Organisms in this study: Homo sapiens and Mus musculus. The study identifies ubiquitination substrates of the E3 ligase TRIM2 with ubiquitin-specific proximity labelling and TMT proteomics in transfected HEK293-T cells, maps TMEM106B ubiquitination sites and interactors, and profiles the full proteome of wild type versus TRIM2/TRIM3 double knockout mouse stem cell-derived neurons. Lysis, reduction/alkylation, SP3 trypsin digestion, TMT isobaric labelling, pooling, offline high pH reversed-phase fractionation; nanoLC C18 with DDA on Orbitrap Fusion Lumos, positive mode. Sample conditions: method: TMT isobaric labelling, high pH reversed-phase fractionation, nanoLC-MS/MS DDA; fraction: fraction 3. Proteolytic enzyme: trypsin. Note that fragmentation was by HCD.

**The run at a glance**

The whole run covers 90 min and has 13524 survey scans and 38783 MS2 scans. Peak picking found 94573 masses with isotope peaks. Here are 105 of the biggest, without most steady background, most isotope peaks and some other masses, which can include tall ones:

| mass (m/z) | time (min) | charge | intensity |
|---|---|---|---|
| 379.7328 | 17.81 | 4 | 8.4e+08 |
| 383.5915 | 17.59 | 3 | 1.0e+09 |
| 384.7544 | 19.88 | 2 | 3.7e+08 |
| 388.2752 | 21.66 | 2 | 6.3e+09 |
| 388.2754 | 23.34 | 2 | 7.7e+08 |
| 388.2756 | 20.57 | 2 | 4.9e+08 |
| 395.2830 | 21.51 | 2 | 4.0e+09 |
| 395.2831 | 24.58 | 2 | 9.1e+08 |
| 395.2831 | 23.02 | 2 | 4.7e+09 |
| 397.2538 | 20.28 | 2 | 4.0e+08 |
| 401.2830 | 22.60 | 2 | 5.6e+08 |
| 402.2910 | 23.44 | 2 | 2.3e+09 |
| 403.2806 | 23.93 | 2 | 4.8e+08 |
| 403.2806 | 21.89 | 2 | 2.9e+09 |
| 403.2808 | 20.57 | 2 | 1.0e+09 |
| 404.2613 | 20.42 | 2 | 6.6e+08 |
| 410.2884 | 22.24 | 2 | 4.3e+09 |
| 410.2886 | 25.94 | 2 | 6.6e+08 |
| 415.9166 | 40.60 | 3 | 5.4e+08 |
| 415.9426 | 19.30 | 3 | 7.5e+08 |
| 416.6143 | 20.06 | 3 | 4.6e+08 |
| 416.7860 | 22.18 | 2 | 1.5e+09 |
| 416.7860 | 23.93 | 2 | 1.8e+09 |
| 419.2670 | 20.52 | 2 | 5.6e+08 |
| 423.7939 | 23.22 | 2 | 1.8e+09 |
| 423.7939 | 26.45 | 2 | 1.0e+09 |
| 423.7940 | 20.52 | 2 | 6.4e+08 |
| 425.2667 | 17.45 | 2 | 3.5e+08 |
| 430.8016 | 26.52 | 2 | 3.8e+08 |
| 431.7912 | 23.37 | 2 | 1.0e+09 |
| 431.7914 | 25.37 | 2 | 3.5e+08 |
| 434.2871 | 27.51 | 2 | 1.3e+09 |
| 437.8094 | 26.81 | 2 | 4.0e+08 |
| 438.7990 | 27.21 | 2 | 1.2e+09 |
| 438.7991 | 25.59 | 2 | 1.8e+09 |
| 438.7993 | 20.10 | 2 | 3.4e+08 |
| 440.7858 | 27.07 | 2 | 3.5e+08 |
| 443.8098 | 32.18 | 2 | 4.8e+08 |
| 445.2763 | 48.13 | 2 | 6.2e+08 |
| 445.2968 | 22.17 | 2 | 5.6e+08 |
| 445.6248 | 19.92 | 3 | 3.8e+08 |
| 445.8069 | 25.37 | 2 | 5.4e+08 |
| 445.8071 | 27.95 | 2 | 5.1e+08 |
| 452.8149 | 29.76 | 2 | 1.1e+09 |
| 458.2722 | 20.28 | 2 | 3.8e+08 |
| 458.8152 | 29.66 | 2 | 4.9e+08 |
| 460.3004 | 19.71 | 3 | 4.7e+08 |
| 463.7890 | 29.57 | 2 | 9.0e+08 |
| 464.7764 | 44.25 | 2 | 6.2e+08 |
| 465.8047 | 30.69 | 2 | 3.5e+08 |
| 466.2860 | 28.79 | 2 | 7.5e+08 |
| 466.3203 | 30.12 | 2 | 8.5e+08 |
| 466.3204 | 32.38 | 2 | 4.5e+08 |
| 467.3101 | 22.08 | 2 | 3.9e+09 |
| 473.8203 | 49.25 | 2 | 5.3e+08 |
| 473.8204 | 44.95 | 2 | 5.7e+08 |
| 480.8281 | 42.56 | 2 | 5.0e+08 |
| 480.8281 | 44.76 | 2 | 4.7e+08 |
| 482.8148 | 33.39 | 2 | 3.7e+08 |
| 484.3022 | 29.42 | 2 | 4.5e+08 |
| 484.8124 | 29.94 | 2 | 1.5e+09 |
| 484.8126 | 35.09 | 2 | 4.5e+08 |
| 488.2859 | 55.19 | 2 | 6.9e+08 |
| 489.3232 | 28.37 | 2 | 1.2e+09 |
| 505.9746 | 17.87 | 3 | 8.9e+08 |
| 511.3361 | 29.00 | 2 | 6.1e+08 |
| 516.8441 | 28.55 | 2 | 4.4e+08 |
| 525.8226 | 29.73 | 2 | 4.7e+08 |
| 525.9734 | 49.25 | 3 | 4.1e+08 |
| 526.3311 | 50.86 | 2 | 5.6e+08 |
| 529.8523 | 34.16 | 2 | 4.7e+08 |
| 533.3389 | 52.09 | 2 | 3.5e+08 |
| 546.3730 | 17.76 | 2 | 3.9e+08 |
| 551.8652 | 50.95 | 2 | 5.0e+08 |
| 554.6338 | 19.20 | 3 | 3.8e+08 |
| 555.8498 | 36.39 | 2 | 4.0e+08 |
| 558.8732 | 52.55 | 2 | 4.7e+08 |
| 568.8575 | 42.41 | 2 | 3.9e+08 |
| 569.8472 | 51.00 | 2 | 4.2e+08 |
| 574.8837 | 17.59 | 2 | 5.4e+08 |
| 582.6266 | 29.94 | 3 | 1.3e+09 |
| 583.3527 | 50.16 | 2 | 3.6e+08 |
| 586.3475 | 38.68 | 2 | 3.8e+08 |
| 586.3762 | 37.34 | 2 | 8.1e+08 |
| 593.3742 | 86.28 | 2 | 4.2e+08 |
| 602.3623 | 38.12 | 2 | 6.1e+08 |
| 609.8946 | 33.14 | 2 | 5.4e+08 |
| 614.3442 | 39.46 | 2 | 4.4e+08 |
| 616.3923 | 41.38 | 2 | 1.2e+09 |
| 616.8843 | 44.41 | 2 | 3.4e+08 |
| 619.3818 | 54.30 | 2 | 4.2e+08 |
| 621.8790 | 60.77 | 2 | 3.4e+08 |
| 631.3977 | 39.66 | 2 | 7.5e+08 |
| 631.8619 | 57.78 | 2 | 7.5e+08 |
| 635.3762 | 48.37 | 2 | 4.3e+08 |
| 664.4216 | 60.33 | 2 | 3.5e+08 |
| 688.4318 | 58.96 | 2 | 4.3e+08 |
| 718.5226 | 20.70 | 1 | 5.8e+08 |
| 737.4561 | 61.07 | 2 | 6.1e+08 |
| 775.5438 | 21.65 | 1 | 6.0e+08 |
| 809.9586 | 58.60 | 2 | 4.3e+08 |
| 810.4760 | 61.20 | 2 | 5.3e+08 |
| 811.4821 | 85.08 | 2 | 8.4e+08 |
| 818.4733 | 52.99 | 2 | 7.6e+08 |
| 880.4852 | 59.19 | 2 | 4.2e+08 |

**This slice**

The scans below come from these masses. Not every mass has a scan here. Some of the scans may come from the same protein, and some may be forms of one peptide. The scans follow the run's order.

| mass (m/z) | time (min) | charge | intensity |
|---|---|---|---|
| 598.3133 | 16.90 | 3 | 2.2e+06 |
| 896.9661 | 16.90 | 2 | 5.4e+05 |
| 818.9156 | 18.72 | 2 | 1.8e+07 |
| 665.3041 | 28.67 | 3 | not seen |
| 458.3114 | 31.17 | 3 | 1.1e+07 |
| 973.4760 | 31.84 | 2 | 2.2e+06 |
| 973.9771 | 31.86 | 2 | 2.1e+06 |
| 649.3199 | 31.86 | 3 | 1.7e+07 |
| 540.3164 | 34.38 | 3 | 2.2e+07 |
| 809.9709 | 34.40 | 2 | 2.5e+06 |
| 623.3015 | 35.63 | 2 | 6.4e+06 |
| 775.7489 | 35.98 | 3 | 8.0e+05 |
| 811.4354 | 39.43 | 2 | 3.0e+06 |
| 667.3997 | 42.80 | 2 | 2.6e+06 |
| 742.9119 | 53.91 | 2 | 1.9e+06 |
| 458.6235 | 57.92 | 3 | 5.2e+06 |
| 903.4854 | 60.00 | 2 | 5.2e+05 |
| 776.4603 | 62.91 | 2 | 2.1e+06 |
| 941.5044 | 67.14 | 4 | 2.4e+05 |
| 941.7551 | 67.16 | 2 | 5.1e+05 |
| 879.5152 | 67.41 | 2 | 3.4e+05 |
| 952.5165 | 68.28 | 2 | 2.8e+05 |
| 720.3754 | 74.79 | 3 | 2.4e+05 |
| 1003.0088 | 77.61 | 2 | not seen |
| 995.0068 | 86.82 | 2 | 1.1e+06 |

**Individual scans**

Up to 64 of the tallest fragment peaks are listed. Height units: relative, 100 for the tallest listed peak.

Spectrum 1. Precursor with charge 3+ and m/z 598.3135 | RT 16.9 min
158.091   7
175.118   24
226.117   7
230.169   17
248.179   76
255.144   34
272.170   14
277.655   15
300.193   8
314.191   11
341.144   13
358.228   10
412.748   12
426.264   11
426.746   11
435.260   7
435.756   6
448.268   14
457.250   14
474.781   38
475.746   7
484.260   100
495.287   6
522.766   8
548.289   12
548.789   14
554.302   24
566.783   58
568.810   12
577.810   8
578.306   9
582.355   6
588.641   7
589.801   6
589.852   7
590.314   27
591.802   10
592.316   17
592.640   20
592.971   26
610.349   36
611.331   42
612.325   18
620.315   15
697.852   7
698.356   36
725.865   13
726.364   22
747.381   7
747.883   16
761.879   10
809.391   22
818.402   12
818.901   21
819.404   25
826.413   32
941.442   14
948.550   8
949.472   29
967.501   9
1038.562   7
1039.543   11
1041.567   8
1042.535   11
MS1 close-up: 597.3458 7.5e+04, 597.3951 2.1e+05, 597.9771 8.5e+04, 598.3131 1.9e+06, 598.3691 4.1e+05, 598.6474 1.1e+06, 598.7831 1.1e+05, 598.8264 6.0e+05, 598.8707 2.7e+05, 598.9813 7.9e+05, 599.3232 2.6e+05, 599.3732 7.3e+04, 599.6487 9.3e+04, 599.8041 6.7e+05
Sequence: [+229.1629]-RGPSPQDQSGPGGAPR
Confidence in the match: 0.99
Explained peaks:
* 158.091 = y1-17
* 175.118 = y1
* 226.117 = PQ internal
* 230.169 = intact tag
* 255.144 = y2-17
* 272.170 = y2
* 277.655 = y6(2+)
* 314.191 = b4(2+)
* 341.144 = PQD internal
* 426.264 = b2-17
* 426.746 = b6(2+)
* 457.250 = y5
* 475.746 = b7-17(2+)
* 484.260 = b7(2+)
* 548.289 = b8(2+)
* 548.789 = b8(2+) 13C
* 554.302 = y6
* 591.802 = b9(2+)
* 592.640 = parent-17(3+)
* 592.971 = parent-17(3+) 13C
* 610.349 = b4-17
* 620.315 = b10(2+)
* 698.356 = y8
* 725.865 = b13(2+)
* 726.364 = b13(2+) 13C
* 809.391 = y9-17
* 826.413 = y9
* 941.442 = y10

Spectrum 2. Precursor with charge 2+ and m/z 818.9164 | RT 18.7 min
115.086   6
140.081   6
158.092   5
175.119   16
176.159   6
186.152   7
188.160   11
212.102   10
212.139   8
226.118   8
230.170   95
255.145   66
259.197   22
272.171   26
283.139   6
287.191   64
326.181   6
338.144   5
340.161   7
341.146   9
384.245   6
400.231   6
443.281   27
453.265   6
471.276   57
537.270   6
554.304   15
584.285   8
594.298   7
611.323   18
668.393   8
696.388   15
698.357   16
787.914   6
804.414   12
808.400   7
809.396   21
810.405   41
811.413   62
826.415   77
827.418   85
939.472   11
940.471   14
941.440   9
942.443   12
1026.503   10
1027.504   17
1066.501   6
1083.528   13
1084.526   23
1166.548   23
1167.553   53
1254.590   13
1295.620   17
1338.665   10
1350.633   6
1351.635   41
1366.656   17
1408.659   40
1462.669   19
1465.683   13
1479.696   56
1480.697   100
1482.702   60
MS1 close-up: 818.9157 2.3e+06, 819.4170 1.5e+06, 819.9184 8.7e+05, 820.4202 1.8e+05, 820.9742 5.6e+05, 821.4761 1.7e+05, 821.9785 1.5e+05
Relative to scan 1, this peptide measures about 156.10 Da lighter. The peaks in common include that scan's y1, y2, y6, y8, y9 and y10.
Sequence: [+229.1629]-GPSPQDQSGPGGAPR
Confidence in the match: 0.99
Explained peaks:
* 158.092 = y1-17
* 175.119 = y1
* 212.102 = GPG internal
* 226.118 = PQ internal
* 230.170 = intact tag
* 255.145 = y2-17
* 259.197 = a1
* 272.171 = y2
* 283.139 = PGGA internal
* 287.191 = b1
* 326.181 = y3-17
* 341.146 = PQD internal
* 384.245 = b2
* 400.231 = y4
* 443.281 = a3
* 453.265 = b3-18
* 471.276 = b3
* 554.304 = y6
* 594.298 = y7-17
* 611.323 = y7
* 668.393 = a5
* 696.388 = b5
* 698.357 = y8
* 808.400 = y9-18
* 809.396 = y9-17
* 810.405 = parent-17(2+)
* 811.413 = b6
* 826.415 = y9
* 939.472 = b7
* 941.440 = y10
* 1026.503 = b8
* 1066.501 = b9-17
* 1083.528 = b9
* 1166.548 = y12
* 1350.633 = y14

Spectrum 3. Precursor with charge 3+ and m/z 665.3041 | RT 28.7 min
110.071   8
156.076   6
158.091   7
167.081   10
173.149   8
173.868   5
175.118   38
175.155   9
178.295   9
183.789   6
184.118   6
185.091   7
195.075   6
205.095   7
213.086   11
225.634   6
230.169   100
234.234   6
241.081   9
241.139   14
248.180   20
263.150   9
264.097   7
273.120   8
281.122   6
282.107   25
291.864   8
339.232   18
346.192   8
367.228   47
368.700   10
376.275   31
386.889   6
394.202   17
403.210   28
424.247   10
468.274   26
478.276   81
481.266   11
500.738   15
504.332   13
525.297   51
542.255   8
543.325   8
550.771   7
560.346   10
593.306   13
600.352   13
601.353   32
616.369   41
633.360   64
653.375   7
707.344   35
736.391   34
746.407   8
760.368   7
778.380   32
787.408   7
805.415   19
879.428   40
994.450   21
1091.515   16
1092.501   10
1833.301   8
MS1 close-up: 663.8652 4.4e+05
Sequence: not identified

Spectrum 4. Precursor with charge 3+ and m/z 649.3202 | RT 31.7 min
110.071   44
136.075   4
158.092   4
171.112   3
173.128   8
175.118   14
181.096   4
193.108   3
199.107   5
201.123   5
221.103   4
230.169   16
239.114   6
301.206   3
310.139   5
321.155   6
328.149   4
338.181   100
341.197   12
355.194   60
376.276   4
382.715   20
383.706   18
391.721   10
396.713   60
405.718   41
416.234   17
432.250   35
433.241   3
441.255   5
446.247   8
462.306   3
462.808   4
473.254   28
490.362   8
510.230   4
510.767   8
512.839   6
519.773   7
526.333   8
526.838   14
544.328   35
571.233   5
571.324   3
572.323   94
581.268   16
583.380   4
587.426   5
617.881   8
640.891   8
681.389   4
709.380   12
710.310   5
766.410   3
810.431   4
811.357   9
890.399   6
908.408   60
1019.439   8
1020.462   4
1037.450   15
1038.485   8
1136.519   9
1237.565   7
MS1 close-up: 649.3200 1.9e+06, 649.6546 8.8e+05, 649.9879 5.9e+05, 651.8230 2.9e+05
Sequence: [+229.1629]-ADGVHTVEPTEAGDYR
Confidence in the match: 0.99
Explained peaks:
* 110.071 = imm H
* 136.075 = imm Y
* 158.092 = y1-17
* 171.112 = PT-28 internal
* 173.128 = TV-28 internal
* 175.118 = y1
* 181.096 = PT-18 internal
* 199.107 = PT internal
* 201.123 = TV internal
* 221.103 = HT-18 internal
* 230.169 = intact tag
* 239.114 = HT internal
* 301.206 = b1
* 310.139 = EPT-18 internal
* 321.155 = y2-17
* 328.149 = EPT internal
* 338.181 = y2
* 355.194 = b5(2+)
* 396.713 = b6-18(2+)
* 405.718 = b6(2+)
* 416.234 = b2
* 446.247 = b7-18(2+)
* 473.254 = b3
* 510.230 = y4
* 510.767 = b8-18(2+)
* 519.773 = b8(2+)
* 544.328 = a4
* 571.233 = PTEAGD internal
* 572.323 = b4
* 581.268 = y5
* 681.389 = a5
* 709.380 = b5
* 710.310 = y6
* 810.431 = b6
* 811.357 = y7
* 890.399 = y8-18
* 908.408 = y8
* 1019.439 = y9-18
* 1037.450 = y9
* 1136.519 = y10
* 1237.565 = y11

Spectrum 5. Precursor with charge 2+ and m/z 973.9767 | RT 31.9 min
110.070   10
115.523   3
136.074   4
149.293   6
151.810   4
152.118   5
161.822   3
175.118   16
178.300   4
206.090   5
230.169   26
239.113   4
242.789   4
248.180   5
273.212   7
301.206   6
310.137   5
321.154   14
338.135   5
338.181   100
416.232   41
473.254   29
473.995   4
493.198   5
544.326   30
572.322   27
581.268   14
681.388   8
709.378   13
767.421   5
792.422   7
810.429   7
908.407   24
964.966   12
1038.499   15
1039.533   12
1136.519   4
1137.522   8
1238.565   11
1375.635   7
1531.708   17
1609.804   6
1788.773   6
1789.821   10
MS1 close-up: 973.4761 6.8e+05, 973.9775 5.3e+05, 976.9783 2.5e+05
Sequence: [+229.1629]-ADGVHTVEPTEAGDYR via the M+1 peak
Confidence in the match: 0.99
Explained peaks:
* 110.070 = imm H
* 136.074 = imm Y
* 175.118 = y1
* 230.169 = intact tag
* 239.113 = HT internal
* 273.212 = a1
* 301.206 = b1
* 321.154 = y2-17
* 338.181 = y2
* 416.232 = b2
* 473.254 = b3
* 493.198 = y4-17
* 544.326 = a4
* 572.322 = b4
* 581.268 = y5
* 681.388 = a5
* 709.378 = b5
* 792.422 = b6-18
* 810.429 = b6
* 908.407 = y8
* 964.966 = parent-17(2+)
* 1136.519 = y10
* 1137.522 = y10 13C

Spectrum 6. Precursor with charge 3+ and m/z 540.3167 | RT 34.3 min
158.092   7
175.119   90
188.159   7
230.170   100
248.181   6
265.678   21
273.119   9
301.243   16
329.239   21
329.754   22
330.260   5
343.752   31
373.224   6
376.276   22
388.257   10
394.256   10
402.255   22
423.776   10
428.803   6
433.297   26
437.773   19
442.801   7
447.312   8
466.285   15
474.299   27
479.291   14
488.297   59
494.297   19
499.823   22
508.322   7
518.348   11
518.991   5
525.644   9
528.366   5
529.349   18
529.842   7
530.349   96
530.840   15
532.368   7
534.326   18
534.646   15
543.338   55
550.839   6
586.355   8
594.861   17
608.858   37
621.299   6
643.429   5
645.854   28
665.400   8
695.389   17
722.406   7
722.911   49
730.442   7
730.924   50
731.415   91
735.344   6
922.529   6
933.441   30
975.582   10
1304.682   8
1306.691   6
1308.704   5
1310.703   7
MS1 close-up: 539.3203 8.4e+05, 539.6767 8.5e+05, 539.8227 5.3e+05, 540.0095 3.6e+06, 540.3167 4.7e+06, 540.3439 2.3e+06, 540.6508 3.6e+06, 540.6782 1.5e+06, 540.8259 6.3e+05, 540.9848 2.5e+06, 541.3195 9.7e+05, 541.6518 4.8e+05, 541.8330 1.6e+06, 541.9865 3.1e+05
Sequence: [+229.1629]-VK[+229.1629]PTNSMIDR
Confidence in the match: 0.99
Explained peaks:
* 158.092 = y1-17
* 175.119 = y1
* 230.170 = intact tag
* 273.119 = y2-17
* 301.243 = a1
* 329.239 = b1
* 343.752 = b2(2+)
* 442.801 = b4(2+)
* 499.823 = b5(2+)
* 543.338 = b6(2+)
* 608.858 = b7(2+)
* 621.299 = y5
* 645.854 = y9(2+)
* 665.400 = b8(2+)
* 722.911 = b9(2+)
* 735.344 = y6
* 933.441 = y8

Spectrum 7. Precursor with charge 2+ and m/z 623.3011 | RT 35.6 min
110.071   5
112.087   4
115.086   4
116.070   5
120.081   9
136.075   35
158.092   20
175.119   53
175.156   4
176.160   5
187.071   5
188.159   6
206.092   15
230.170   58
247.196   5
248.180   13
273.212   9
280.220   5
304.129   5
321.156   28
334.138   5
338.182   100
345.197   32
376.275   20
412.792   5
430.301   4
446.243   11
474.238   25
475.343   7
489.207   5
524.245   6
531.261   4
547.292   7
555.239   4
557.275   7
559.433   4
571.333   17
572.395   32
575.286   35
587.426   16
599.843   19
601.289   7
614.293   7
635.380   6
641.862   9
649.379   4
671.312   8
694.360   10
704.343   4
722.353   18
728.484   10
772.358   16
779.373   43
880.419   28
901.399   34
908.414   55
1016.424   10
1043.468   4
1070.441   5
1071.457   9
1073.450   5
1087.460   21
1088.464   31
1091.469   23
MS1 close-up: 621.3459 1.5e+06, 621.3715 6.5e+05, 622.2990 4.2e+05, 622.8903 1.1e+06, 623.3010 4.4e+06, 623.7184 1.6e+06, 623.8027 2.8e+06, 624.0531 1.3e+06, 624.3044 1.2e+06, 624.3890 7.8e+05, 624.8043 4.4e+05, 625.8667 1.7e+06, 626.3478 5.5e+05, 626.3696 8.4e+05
Sequence: [+229.1629]-DETFGEYR
Confidence in the match: 0.99
Explained peaks:
* 112.087 = imm R-17
* 120.081 = imm F
* 136.075 = imm Y
* 158.092 = y1-17
* 175.119 = y1
* 187.071 = GE internal
* 230.170 = intact tag
* 321.156 = y2-17
* 334.138 = FGE internal
* 338.182 = y2
* 345.197 = b1
* 446.243 = a2
* 474.238 = b2
* 524.245 = y4
* 547.292 = a3
* 557.275 = b3-18
* 575.286 = b3
* 614.293 = parent-18(2+)
* 671.312 = y5
* 694.360 = a4
* 704.343 = b4-18
* 722.353 = b4
* 772.358 = y6
* 779.373 = b5
* 880.419 = a6
* 901.399 = y7
* 908.414 = b6

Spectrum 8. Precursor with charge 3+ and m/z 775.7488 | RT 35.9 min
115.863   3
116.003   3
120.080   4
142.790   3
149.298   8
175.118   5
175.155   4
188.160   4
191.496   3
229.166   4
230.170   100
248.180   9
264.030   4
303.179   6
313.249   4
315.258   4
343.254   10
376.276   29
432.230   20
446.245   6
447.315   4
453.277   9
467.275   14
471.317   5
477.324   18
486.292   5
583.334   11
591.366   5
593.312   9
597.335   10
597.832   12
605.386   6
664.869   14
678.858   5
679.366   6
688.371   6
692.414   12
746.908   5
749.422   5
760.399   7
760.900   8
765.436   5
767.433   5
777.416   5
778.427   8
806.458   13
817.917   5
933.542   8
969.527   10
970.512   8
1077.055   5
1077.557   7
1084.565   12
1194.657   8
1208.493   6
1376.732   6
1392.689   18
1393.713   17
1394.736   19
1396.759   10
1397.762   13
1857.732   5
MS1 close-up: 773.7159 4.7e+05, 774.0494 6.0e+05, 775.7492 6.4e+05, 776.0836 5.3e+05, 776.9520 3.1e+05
Sequence: [+229.1629]-SDSGK[+229.1629]PYYYNSQTK[+229.1629]
Confidence in the match: 0.99
Explained peaks:
* 230.170 = intact tag
* 376.276 = y1
* 432.230 = b2
* 467.275 = b5(2+)
* 477.324 = y2
* 597.335 = b7(2+)
* 597.832 = b7(2+) 13C
* 605.386 = y3
* 678.858 = b8(2+)
* 692.414 = y4
* 760.399 = b9(2+)
* 760.900 = b9(2+) 13C
* 806.458 = y5
* 933.542 = b5
* 969.527 = y6
* 1392.689 = y9

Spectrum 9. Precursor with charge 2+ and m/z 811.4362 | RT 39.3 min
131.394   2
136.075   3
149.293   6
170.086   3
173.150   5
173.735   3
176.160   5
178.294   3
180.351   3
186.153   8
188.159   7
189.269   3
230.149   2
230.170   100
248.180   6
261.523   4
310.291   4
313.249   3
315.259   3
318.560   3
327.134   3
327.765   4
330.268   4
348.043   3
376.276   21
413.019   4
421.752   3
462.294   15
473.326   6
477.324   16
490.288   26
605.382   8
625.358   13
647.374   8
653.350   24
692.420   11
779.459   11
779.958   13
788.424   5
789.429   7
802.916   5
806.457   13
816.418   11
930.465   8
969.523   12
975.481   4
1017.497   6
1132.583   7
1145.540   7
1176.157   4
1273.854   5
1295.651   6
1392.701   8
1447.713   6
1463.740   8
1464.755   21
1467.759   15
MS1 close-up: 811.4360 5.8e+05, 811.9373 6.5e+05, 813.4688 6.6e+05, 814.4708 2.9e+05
Compared with scan 8, this peptide measures about 703.37 Da lighter. The peaks in common include that scan's y1, y2, y3, y4, y5 and y6.
Sequence: [+229.1629]-PYYYNSQTK[+229.1629]
Confidence in the match: 0.99
Explained peaks:
* 136.075 = imm Y
* 230.170 = intact tag
* 327.134 = YY internal
* 376.276 = y1
* 462.294 = a2
* 477.324 = y2
* 490.288 = b2
* 605.382 = y3
* 625.358 = a3
* 653.350 = b3
* 692.420 = y4
* 788.424 = a4
* 789.429 = y5-17
* 802.916 = parent-17(2+)
* 806.457 = y5
* 816.418 = b4
* 930.465 = b5
* 969.523 = y6
* 1017.497 = b6
* 1132.583 = y7
* 1145.540 = b7
* 1295.651 = y8

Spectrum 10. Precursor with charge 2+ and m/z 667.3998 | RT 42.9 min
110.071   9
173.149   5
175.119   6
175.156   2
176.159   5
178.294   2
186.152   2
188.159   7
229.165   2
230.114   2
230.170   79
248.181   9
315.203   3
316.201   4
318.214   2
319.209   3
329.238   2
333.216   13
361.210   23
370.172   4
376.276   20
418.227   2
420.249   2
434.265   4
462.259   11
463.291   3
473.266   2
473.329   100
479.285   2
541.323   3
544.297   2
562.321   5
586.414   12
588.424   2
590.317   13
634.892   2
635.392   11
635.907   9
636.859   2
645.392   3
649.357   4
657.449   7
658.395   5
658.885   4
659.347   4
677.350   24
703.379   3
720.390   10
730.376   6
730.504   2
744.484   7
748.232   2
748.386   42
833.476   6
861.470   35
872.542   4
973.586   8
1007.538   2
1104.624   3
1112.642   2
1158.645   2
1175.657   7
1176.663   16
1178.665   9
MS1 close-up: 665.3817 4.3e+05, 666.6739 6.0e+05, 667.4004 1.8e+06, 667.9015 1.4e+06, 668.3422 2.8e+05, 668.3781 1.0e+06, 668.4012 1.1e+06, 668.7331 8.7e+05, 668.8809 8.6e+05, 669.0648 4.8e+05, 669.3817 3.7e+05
Sequence: [+229.1629]-MTQSALPK[+229.1629]
Confidence in the match: 0.99
Explained peaks:
* 230.114 = TQ internal
* 230.170 = intact tag
* 333.216 = a1
* 361.210 = b1
* 376.276 = y1
* 434.265 = a2
* 462.259 = b2
* 473.329 = y2
* 562.321 = a3
* 586.414 = y3
* 590.317 = b3
* 649.357 = a4
* 657.449 = y4
* 658.395 = parent-18(2+)
* 658.885 = parent-17(2+)
* 677.350 = b4
* 720.390 = a5
* 730.376 = b5-18
* 744.484 = y5
* 748.386 = b5
* 833.476 = a6
* 861.470 = b6
* 872.542 = y6
* 973.586 = y7

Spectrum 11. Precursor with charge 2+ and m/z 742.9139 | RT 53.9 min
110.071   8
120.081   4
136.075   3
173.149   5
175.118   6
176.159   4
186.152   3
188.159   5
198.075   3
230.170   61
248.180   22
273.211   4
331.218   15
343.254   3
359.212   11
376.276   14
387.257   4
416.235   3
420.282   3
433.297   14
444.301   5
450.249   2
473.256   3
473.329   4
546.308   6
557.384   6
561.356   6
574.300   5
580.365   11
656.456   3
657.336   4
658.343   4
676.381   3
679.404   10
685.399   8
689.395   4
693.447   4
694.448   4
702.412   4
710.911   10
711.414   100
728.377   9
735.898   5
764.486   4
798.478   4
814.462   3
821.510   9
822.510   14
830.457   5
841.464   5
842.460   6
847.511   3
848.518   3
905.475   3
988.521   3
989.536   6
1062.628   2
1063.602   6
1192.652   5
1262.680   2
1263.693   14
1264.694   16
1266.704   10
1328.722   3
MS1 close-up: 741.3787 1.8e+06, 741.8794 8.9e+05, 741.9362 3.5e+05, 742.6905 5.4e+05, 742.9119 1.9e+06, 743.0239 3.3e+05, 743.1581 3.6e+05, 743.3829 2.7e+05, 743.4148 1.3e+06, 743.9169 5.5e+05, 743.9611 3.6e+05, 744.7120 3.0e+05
Sequence: [+229.1629]-EGGTM[+15.9949]ALFGK[+229.1629]
Confidence in the match: 0.99
Explained peaks:
* 120.081 = imm F
* 230.170 = intact tag
* 331.218 = a1
* 359.212 = b1
* 376.276 = y1
* 416.235 = b2
* 433.297 = y2
* 473.256 = b3
* 546.308 = a4
* 574.300 = b4
* 580.365 = y3
* 657.336 = b5-64
* 693.447 = y4
* 710.911 = parent-64(2+)
* 728.377 = b6-64
* 764.486 = y5
* 841.464 = b7-64

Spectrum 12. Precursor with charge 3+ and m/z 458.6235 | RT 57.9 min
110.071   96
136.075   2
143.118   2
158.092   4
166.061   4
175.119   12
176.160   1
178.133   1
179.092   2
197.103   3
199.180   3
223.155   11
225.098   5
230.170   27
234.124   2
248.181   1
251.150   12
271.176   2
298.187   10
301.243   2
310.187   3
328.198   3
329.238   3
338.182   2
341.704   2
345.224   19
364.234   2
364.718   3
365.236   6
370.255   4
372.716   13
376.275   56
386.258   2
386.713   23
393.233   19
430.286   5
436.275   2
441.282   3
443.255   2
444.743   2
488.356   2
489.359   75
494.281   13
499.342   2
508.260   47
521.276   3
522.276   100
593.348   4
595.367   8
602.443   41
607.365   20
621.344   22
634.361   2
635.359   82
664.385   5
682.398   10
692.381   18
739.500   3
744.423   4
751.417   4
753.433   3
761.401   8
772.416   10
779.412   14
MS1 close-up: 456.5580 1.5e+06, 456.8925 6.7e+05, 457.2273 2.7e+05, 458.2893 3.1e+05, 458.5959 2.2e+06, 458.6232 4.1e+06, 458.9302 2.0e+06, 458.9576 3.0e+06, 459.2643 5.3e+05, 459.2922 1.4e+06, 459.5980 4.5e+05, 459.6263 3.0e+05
Sequence: [+229.1629]-YEIHLIK[+229.1629]
Confidence in the match: 0.99
Explained peaks:
* 110.071 = imm H
* 136.075 = imm Y
* 223.155 = IH-28 internal
* 230.170 = intact tag
* 251.150 = IH internal
* 364.234 = IHL internal
* 365.236 = a1
* 370.255 = y4(2+)
* 376.275 = y1
* 386.713 = b4(2+)
* 393.233 = b1
* 443.255 = b5(2+)
* 489.359 = y2
* 494.281 = a2
* 522.276 = b2
* 602.443 = y3
* 607.365 = a3
* 635.359 = b3
* 739.500 = y4
* 744.423 = a4
* 772.416 = b4
Probable co-eluting peptide: [+229.1629]-YDLASHLGIR, charge 3, m/z 458.60; its peaks: y1 175.119, y3 345.224, b2 508.260, y5 595.367, b3 621.344, y6 682.398, b4 692.381, y7 753.433, b5 779.412

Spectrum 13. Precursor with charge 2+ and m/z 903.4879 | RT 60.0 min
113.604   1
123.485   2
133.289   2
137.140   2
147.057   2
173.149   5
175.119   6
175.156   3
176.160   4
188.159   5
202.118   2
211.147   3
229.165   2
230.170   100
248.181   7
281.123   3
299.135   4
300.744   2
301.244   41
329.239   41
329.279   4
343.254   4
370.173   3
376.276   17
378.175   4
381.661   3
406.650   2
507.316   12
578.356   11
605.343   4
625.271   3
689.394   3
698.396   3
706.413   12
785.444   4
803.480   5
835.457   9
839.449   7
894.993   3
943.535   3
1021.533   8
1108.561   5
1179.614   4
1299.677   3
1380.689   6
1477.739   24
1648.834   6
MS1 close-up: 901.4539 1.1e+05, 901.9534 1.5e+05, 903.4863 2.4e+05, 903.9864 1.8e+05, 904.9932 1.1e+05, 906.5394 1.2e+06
Sequence: [+229.1629]-VPSNASWEQAMK[+229.1629]
Confidence in the match: 0.99
Explained peaks:
* 230.170 = intact tag
* 281.123 = PSN-18 internal
* 299.135 = PSN internal
* 301.244 = a1
* 329.239 = b1
* 370.173 = PSNA internal
* 376.276 = y1
* 507.316 = y2
* 578.356 = y3
* 689.394 = y4-17
* 698.396 = b5
* 706.413 = y4
* 785.444 = b6
* 835.457 = y5
* 1021.533 = y6
* 1108.561 = y7
* 1179.614 = y8
* 1299.677 = b10
* 1380.689 = y10
* 1477.739 = y11

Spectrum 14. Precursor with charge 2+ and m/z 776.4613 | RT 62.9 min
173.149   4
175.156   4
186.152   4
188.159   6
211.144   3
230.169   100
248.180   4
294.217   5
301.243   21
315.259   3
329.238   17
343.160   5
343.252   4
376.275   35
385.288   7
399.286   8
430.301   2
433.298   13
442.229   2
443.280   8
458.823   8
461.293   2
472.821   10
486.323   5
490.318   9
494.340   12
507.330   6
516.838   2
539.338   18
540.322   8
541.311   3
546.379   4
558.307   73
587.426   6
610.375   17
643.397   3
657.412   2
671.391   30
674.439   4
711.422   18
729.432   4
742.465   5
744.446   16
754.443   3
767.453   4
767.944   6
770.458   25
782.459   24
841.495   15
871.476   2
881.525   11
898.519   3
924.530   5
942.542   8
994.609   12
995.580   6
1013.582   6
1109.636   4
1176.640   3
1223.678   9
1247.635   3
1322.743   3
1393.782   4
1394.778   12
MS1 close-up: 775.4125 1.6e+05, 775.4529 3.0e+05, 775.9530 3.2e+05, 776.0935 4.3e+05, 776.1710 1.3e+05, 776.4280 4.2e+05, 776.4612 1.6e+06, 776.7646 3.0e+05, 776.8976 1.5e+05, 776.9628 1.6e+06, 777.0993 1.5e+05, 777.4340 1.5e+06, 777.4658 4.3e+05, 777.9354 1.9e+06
Sequence: [+229.1629]-VNDLVATAYK[+229.1629]
Confidence in the match: 0.99
Explained peaks:
* 230.169 = intact tag
* 301.243 = a1
* 329.238 = b1
* 343.160 = NDL internal
* 376.275 = y1
* 442.229 = NDLV internal
* 443.280 = b2
* 539.338 = y2
* 558.307 = b3
* 610.375 = y3
* 643.397 = a4
* 671.391 = b4
* 711.422 = y4
* 742.465 = a5
* 767.453 = parent-18(2+)
* 767.944 = parent-17(2+)
* 770.458 = b5
* 782.459 = y5
* 841.495 = b6
* 881.525 = y6
* 924.530 = b7-18
* 942.542 = b7
* 994.609 = y7
* 1013.582 = b8
* 1109.636 = y8
* 1176.640 = b9
* 1223.678 = y9

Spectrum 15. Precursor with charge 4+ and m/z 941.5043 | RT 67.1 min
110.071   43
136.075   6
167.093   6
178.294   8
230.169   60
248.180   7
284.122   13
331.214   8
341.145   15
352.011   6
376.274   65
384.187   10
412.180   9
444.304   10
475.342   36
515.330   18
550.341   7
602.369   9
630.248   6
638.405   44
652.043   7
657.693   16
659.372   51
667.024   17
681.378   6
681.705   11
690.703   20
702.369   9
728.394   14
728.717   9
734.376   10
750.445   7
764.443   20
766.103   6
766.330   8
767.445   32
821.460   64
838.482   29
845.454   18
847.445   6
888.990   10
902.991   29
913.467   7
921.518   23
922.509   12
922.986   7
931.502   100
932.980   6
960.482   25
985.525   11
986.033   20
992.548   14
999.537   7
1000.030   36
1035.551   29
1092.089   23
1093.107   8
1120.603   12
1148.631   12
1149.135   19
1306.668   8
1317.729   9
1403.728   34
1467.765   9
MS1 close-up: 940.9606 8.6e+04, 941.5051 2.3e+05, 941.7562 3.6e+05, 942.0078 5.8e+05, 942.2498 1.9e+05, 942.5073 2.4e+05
Sequence: [+229.1629]-TLASQDDK[+229.1629]PLNYGHALLPGEGAAM[+15.9949]AEYVK[+229.1629]
Confidence in the match: 0.99
Explained peaks:
* 110.071 = imm H
* 136.075 = imm Y
* 230.169 = intact tag
* 284.122 = PGE internal
* 331.214 = b1
* 341.145 = PGEG internal
* 376.274 = y1
* 412.180 = PGEGA internal
* 444.304 = b2
* 475.342 = y2
* 515.330 = b3
* 602.369 = b4
* 638.405 = y3
* 659.372 = b8(2+)
* 667.024 = b14(3+)
* 690.703 = b15(3+)
* 702.369 = y12-64(2+)
* 728.394 = b16(3+)
* 734.376 = y12(2+)
* 764.443 = b10(2+)
* 767.445 = y4
* 821.460 = b11(2+)
* 838.482 = y5
* 845.454 = b6
* 847.445 = y14(2+)
* 902.991 = b12(2+)
* 921.518 = y6-64
* 922.509 = b13-18(2+)
* 922.986 = b13-17(2+)
* 931.502 = b13(2+)
* 960.482 = b7
* 985.525 = y6
* 1000.030 = b14(2+)
* 1035.551 = b15(2+)
* 1092.089 = b16(2+)
* 1148.631 = b17(2+)
* 1149.135 = b17(2+) 13C
* 1317.729 = b8
* 1403.728 = y12-64

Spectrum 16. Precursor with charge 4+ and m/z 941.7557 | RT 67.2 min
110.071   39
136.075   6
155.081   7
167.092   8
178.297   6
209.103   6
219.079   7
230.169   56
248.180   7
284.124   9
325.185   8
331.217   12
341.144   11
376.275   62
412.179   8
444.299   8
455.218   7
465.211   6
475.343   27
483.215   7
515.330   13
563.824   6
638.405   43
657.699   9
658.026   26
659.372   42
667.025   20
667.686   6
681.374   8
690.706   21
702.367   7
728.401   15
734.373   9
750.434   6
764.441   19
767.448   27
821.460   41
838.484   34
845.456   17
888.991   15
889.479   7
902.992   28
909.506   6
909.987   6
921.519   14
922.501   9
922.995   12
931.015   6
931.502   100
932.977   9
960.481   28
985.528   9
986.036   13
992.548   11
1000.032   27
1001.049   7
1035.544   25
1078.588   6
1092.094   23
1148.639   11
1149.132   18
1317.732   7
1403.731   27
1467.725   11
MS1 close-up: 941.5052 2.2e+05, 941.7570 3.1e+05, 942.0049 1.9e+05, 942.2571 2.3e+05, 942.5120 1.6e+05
Sequence: [+229.1629]-TLASQDDK[+229.1629]PLNYGHALLPGEGAAM[+15.9949]AEYVK[+229.1629] via the M+1 peak
Confidence in the match: 0.90
Lower-ranked matches: [+229.1629]-TLASQDDK[+229.1629]PLNYGHALLP[+15.9949]GEGAAMAEYVK[+229.1629] via the M+1 peak (0.10)
Explained peaks, taking the likeliest candidate:
* 110.071 = imm H
* 136.075 = imm Y
* 155.081 = PG internal
* 209.103 = HA internal
* 219.079 = AM[+15.9949] internal
* 230.169 = intact tag
* 284.124 = PGE internal
* 325.185 = PLN internal
* 331.217 = b1
* 341.144 = PGEG internal
* 376.275 = y1
* 412.179 = PGEGA internal
* 444.299 = b2
* 475.343 = y2
* 483.215 = PGEGAA internal
* 638.405 = y3
* 659.372 = b8(2+)
* 667.025 = b14(3+)
* 690.706 = b15(3+)
* 702.367 = y12-64(2+)
* 728.401 = b16(3+)
* 734.373 = y12(2+)
* 764.441 = b10(2+)
* 767.448 = y4
* 821.460 = b11(2+)
* 838.484 = y5
* 845.456 = b6
* 902.992 = b12(2+)
* 921.519 = y6-64
* 922.501 = b13-18(2+)
* 922.995 = b13-17(2+)
* 931.502 = b13(2+)
* 960.481 = b7
* 985.528 = y6
* 1000.032 = b14(2+)
* 1035.544 = b15(2+)
* 1092.094 = b16(2+)
* 1148.639 = b17(2+)
* 1149.132 = b17(2+) 13C
* 1317.732 = b8
* 1403.731 = y12-64
* 1467.725 = y12

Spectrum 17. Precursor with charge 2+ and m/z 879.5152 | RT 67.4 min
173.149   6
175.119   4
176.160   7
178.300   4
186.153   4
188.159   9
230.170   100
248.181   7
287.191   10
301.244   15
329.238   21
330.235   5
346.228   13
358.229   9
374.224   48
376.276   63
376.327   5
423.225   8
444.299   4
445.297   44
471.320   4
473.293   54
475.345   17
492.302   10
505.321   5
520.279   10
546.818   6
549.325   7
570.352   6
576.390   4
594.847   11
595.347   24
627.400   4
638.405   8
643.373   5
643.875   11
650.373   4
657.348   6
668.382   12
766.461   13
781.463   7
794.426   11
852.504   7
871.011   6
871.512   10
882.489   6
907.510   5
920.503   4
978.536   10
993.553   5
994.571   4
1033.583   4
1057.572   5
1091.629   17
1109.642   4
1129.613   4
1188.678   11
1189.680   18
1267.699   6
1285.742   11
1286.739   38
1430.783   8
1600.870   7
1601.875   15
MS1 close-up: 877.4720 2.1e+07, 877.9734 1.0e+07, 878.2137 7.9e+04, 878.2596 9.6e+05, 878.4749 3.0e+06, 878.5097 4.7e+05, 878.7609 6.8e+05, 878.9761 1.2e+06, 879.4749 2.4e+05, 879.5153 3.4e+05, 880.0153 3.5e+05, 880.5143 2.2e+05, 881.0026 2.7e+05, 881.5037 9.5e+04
Sequence: [+229.1629]-GSVPPPLDQYVK[+229.1629]
Confidence in the match: 0.99
Explained peaks:
* 230.170 = intact tag
* 287.191 = b1
* 346.228 = a2
* 374.224 = b2
* 376.276 = y1
* 423.225 = PPLD internal
* 445.297 = a3
* 473.293 = b3
* 475.345 = y2
* 520.279 = PPPLD internal
* 570.352 = b4
* 594.847 = y8(2+)
* 638.405 = y3
* 643.373 = y9(2+)
* 766.461 = y4
* 871.011 = parent-17(2+)
* 871.512 = parent-17(2+) 13C
* 994.571 = y6
* 1091.629 = y7
* 1188.678 = y8
* 1285.742 = y9

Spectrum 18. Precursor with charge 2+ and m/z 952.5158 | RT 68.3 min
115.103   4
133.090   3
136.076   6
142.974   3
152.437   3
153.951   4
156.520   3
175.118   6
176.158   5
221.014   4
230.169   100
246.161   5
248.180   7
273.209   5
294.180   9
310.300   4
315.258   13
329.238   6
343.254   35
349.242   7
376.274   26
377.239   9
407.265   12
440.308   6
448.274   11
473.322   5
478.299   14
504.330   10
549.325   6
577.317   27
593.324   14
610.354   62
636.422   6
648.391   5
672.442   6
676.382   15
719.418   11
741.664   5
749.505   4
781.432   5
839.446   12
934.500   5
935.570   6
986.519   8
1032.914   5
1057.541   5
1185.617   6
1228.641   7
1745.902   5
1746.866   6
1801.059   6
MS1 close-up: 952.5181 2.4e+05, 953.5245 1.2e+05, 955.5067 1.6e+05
Sequence: [+229.1629]-FAEVYFAQSQQK[+229.1629]
Confidence in the match: 0.99
Explained peaks:
* 136.076 = imm Y
* 230.169 = intact tag
* 349.242 = a1
* 376.274 = y1
* 377.239 = b1
* 448.274 = b2
* 504.330 = y2
* 549.325 = a3
* 577.317 = b3
* 648.391 = a4
* 676.382 = b4
* 719.418 = y4
* 839.446 = b5
* 986.519 = b6
* 1057.541 = b7
* 1185.617 = b8
* 1228.641 = y8

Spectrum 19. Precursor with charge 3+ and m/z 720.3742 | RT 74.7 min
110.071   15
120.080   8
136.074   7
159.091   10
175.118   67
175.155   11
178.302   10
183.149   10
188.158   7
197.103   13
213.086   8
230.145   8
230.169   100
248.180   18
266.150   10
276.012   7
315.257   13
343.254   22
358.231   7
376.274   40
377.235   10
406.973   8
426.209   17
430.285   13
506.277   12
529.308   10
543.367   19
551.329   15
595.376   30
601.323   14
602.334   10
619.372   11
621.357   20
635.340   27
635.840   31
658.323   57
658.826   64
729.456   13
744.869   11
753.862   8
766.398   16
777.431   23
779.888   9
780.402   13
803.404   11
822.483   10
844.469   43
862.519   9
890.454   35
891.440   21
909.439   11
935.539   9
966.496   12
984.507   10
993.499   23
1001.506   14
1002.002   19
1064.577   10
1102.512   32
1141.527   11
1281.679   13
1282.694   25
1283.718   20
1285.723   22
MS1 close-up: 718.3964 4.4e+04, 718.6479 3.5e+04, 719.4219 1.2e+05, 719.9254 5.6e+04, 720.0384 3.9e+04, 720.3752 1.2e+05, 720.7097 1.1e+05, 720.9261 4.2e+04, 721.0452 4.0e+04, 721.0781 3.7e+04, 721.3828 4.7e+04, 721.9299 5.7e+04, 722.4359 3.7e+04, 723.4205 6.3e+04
Sequence: [+229.1629]-LSLWDGRPDSMAPLTDR
Confidence in the match: 0.99
Explained peaks:
* 159.091 = imm W
* 175.118 = y1
* 230.169 = intact tag
* 315.257 = a1
* 343.254 = b1
* 426.209 = DGRP internal
* 430.285 = b2
* 529.308 = b7(2+)
* 543.367 = b3
* 601.323 = y5
* 635.340 = b9(2+)
* 635.840 = b9(2+) 13C
* 658.323 = y12(2+)
* 658.826 = y12(2+) 13C
* 729.456 = b4
* 779.888 = b12(2+)
* 803.404 = y7
* 844.469 = b5
* 1102.512 = y10

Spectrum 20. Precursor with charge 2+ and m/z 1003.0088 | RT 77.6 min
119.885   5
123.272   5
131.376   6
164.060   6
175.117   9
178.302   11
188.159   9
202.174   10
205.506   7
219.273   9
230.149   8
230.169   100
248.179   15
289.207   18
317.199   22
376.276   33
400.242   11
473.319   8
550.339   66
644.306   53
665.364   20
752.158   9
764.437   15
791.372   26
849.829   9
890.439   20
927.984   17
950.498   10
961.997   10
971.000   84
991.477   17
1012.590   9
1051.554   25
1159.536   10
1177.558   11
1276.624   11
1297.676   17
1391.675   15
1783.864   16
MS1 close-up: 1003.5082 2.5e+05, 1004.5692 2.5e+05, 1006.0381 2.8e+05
Sequence: [+229.1629]-SM[+15.9949]EDFVTWVDSSK[+229.1629]
Confidence in the match: 0.90
Explained peaks:
* 230.169 = intact tag
* 289.207 = a1
* 317.199 = b1
* 376.276 = y1
* 550.339 = y3
* 644.306 = b4-64
* 665.364 = y4
* 764.437 = y5
* 791.372 = b5-64
* 890.439 = b6-64
* 950.498 = y6
* 971.000 = parent-64(2+)
* 1051.554 = y7
* 1177.558 = b8-64
* 1297.676 = y9

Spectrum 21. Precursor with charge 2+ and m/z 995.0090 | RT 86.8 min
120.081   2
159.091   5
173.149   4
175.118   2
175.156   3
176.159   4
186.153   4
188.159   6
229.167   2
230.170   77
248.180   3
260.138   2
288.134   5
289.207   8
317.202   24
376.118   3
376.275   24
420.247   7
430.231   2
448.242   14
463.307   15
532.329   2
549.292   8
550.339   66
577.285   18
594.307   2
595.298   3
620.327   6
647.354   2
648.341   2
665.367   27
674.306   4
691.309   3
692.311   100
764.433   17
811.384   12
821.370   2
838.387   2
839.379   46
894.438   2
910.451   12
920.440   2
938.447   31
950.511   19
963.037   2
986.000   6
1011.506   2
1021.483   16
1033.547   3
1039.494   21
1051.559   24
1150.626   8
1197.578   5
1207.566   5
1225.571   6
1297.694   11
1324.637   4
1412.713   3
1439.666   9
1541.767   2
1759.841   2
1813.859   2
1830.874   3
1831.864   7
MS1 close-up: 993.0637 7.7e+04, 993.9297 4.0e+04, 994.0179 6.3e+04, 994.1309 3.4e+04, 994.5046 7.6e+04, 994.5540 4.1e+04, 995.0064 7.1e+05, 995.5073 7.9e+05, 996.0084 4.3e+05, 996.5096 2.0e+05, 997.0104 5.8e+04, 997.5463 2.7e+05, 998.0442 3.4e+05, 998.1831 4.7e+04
Against scan 20, this peptide measures about 16.00 Da lighter. Recurring here: that scan's b1, y1, y3, y4, y5, y6, y7 and y9.
Sequence: [+229.1629]-SMEDFVTWVDSSK[+229.1629]
Confidence in the match: 0.99
Explained peaks:
* 120.081 = imm F
* 159.091 = imm W
* 230.170 = intact tag
* 260.138 = TW-28 internal
* 288.134 = TW internal
* 289.207 = a1
* 317.202 = b1
* 376.118 = MED internal
* 376.275 = y1
* 420.247 = a2
* 430.231 = b2-18
* 448.242 = b2
* 463.307 = y2
* 532.329 = y3-18
* 549.292 = a3
* 550.339 = y3
* 577.285 = b3
* 647.354 = y4-18
* 648.341 = y4-17
* 665.367 = y4
* 674.306 = b4-18
* 692.311 = b4
* 764.433 = y5
* 811.384 = a5
* 821.370 = b5-18
* 839.379 = b5
* 910.451 = a6
* 920.440 = b6-18
* 938.447 = b6
* 950.511 = y6
* 986.000 = parent-18(2+)
* 1011.506 = a7
* 1021.483 = b7-18
* 1033.547 = y7-18
* 1039.494 = b7
* 1051.559 = y7
* 1150.626 = y8
* 1197.578 = a8
* 1207.566 = b8-18
* 1225.571 = b8
* 1297.694 = y9
* 1324.637 = b9
* 1412.713 = y10
* 1439.666 = b10
* 1541.767 = y11

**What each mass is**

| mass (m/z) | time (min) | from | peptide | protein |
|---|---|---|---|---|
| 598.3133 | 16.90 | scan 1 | [+229.1629]-RGPSPQDQSGPGGAPR | Clptm1 |
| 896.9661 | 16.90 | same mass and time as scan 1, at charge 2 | [+229.1629]-RGPSPQDQSGPGGAPR | Clptm1 |
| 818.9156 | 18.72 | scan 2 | [+229.1629]-GPSPQDQSGPGGAPR | Clptm1 |
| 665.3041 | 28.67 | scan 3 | unassigned | - |
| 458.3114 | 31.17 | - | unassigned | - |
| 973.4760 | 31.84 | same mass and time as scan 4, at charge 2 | [+229.1629]-ADGVHTVEPTEAGDYR | Tmed1 |
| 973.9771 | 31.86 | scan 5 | [+229.1629]-ADGVHTVEPTEAGDYR via the M+1 peak | Tmed1 |
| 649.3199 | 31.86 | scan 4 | [+229.1629]-ADGVHTVEPTEAGDYR | Tmed1 |
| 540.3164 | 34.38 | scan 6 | [+229.1629]-VK[+229.1629]PTNSMIDR | L1cam |
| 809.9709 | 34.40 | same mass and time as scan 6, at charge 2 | [+229.1629]-VK[+229.1629]PTNSMIDR | L1cam |
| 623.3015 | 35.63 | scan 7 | [+229.1629]-DETFGEYR | L1cam (or a close relative) |
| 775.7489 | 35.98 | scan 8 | [+229.1629]-SDSGK[+229.1629]PYYYNSQTK[+229.1629] | Prpf40a |
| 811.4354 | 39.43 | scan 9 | [+229.1629]-PYYYNSQTK[+229.1629] | Prpf40a |
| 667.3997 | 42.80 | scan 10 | [+229.1629]-MTQSALPK[+229.1629] | Ola1 |
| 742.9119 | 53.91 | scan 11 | [+229.1629]-EGGTM[+15.9949]ALFGK[+229.1629] | L1cam |
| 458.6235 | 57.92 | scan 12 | [+229.1629]-YEIHLIK[+229.1629] | L1cam |
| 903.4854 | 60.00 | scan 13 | [+229.1629]-VPSNASWEQAMK[+229.1629] | Prpf40a (or a close relative) |
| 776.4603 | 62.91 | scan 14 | [+229.1629]-VNDLVATAYK[+229.1629] | Cog3 |
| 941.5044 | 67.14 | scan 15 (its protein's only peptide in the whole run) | [+229.1629]-TLASQDDK[+229.1629]PLNYGHALLPGEGAAM[+15.9949]AEYVK[+229.1629] | Nkap (rests on one peptide) |
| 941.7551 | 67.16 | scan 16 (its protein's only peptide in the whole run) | [+229.1629]-TLASQDDK[+229.1629]PLNYGHALLPGEGAAM[+15.9949]AEYVK[+229.1629] via the M+1 peak (site uncertain) | Nkap (rests on one peptide) |
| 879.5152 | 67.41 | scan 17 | [+229.1629]-GSVPPPLDQYVK[+229.1629] | Clptm1 |
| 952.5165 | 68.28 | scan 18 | [+229.1629]-FAEVYFAQSQQK[+229.1629] | Mlec |
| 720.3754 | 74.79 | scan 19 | [+229.1629]-LSLWDGRPDSMAPLTDR | Cog3 |
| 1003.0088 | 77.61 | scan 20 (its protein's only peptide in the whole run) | [+229.1629]-SM[+15.9949]EDFVTWVDSSK[+229.1629] | Imp3 (rests on one peptide) |
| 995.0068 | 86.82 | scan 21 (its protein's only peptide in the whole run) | [+229.1629]-SMEDFVTWVDSSK[+229.1629] | Imp3 (rests on one peptide) |

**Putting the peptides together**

- Scans 1, 2 and 17: 3 peptides of Putative lipid scramblase CLPTM1 (Clptm1, Q8VBZ3). These scans cover residues 75-90 and 256-267 of its 664 residues.
- Scans 6, 7, 11 and 12: 4 peptides of Neural cell adhesion molecule L1 (L1cam, P11627). These scans cover residues 228-237, 1008-1017, 1088-1094 and 1173-1180 of its 1260 residues. 1 of the peptides could also come from a close relative.
- Scans 8, 9 and 13: 3 peptides of Pre-mRNA-processing factor 40 homolog A (Prpf40a, Q9R1C7). These scans cover residues 192-205 and 405-416 of its 953 residues. 1 of the peptides could also come from a close relative.
- Scans 14 and 19: 2 peptides of Conserved oligomeric Golgi complex subunit 3 (Cog3, Q8CI04). These scans cover residues 14-30 and 738-747 of its 820 residues.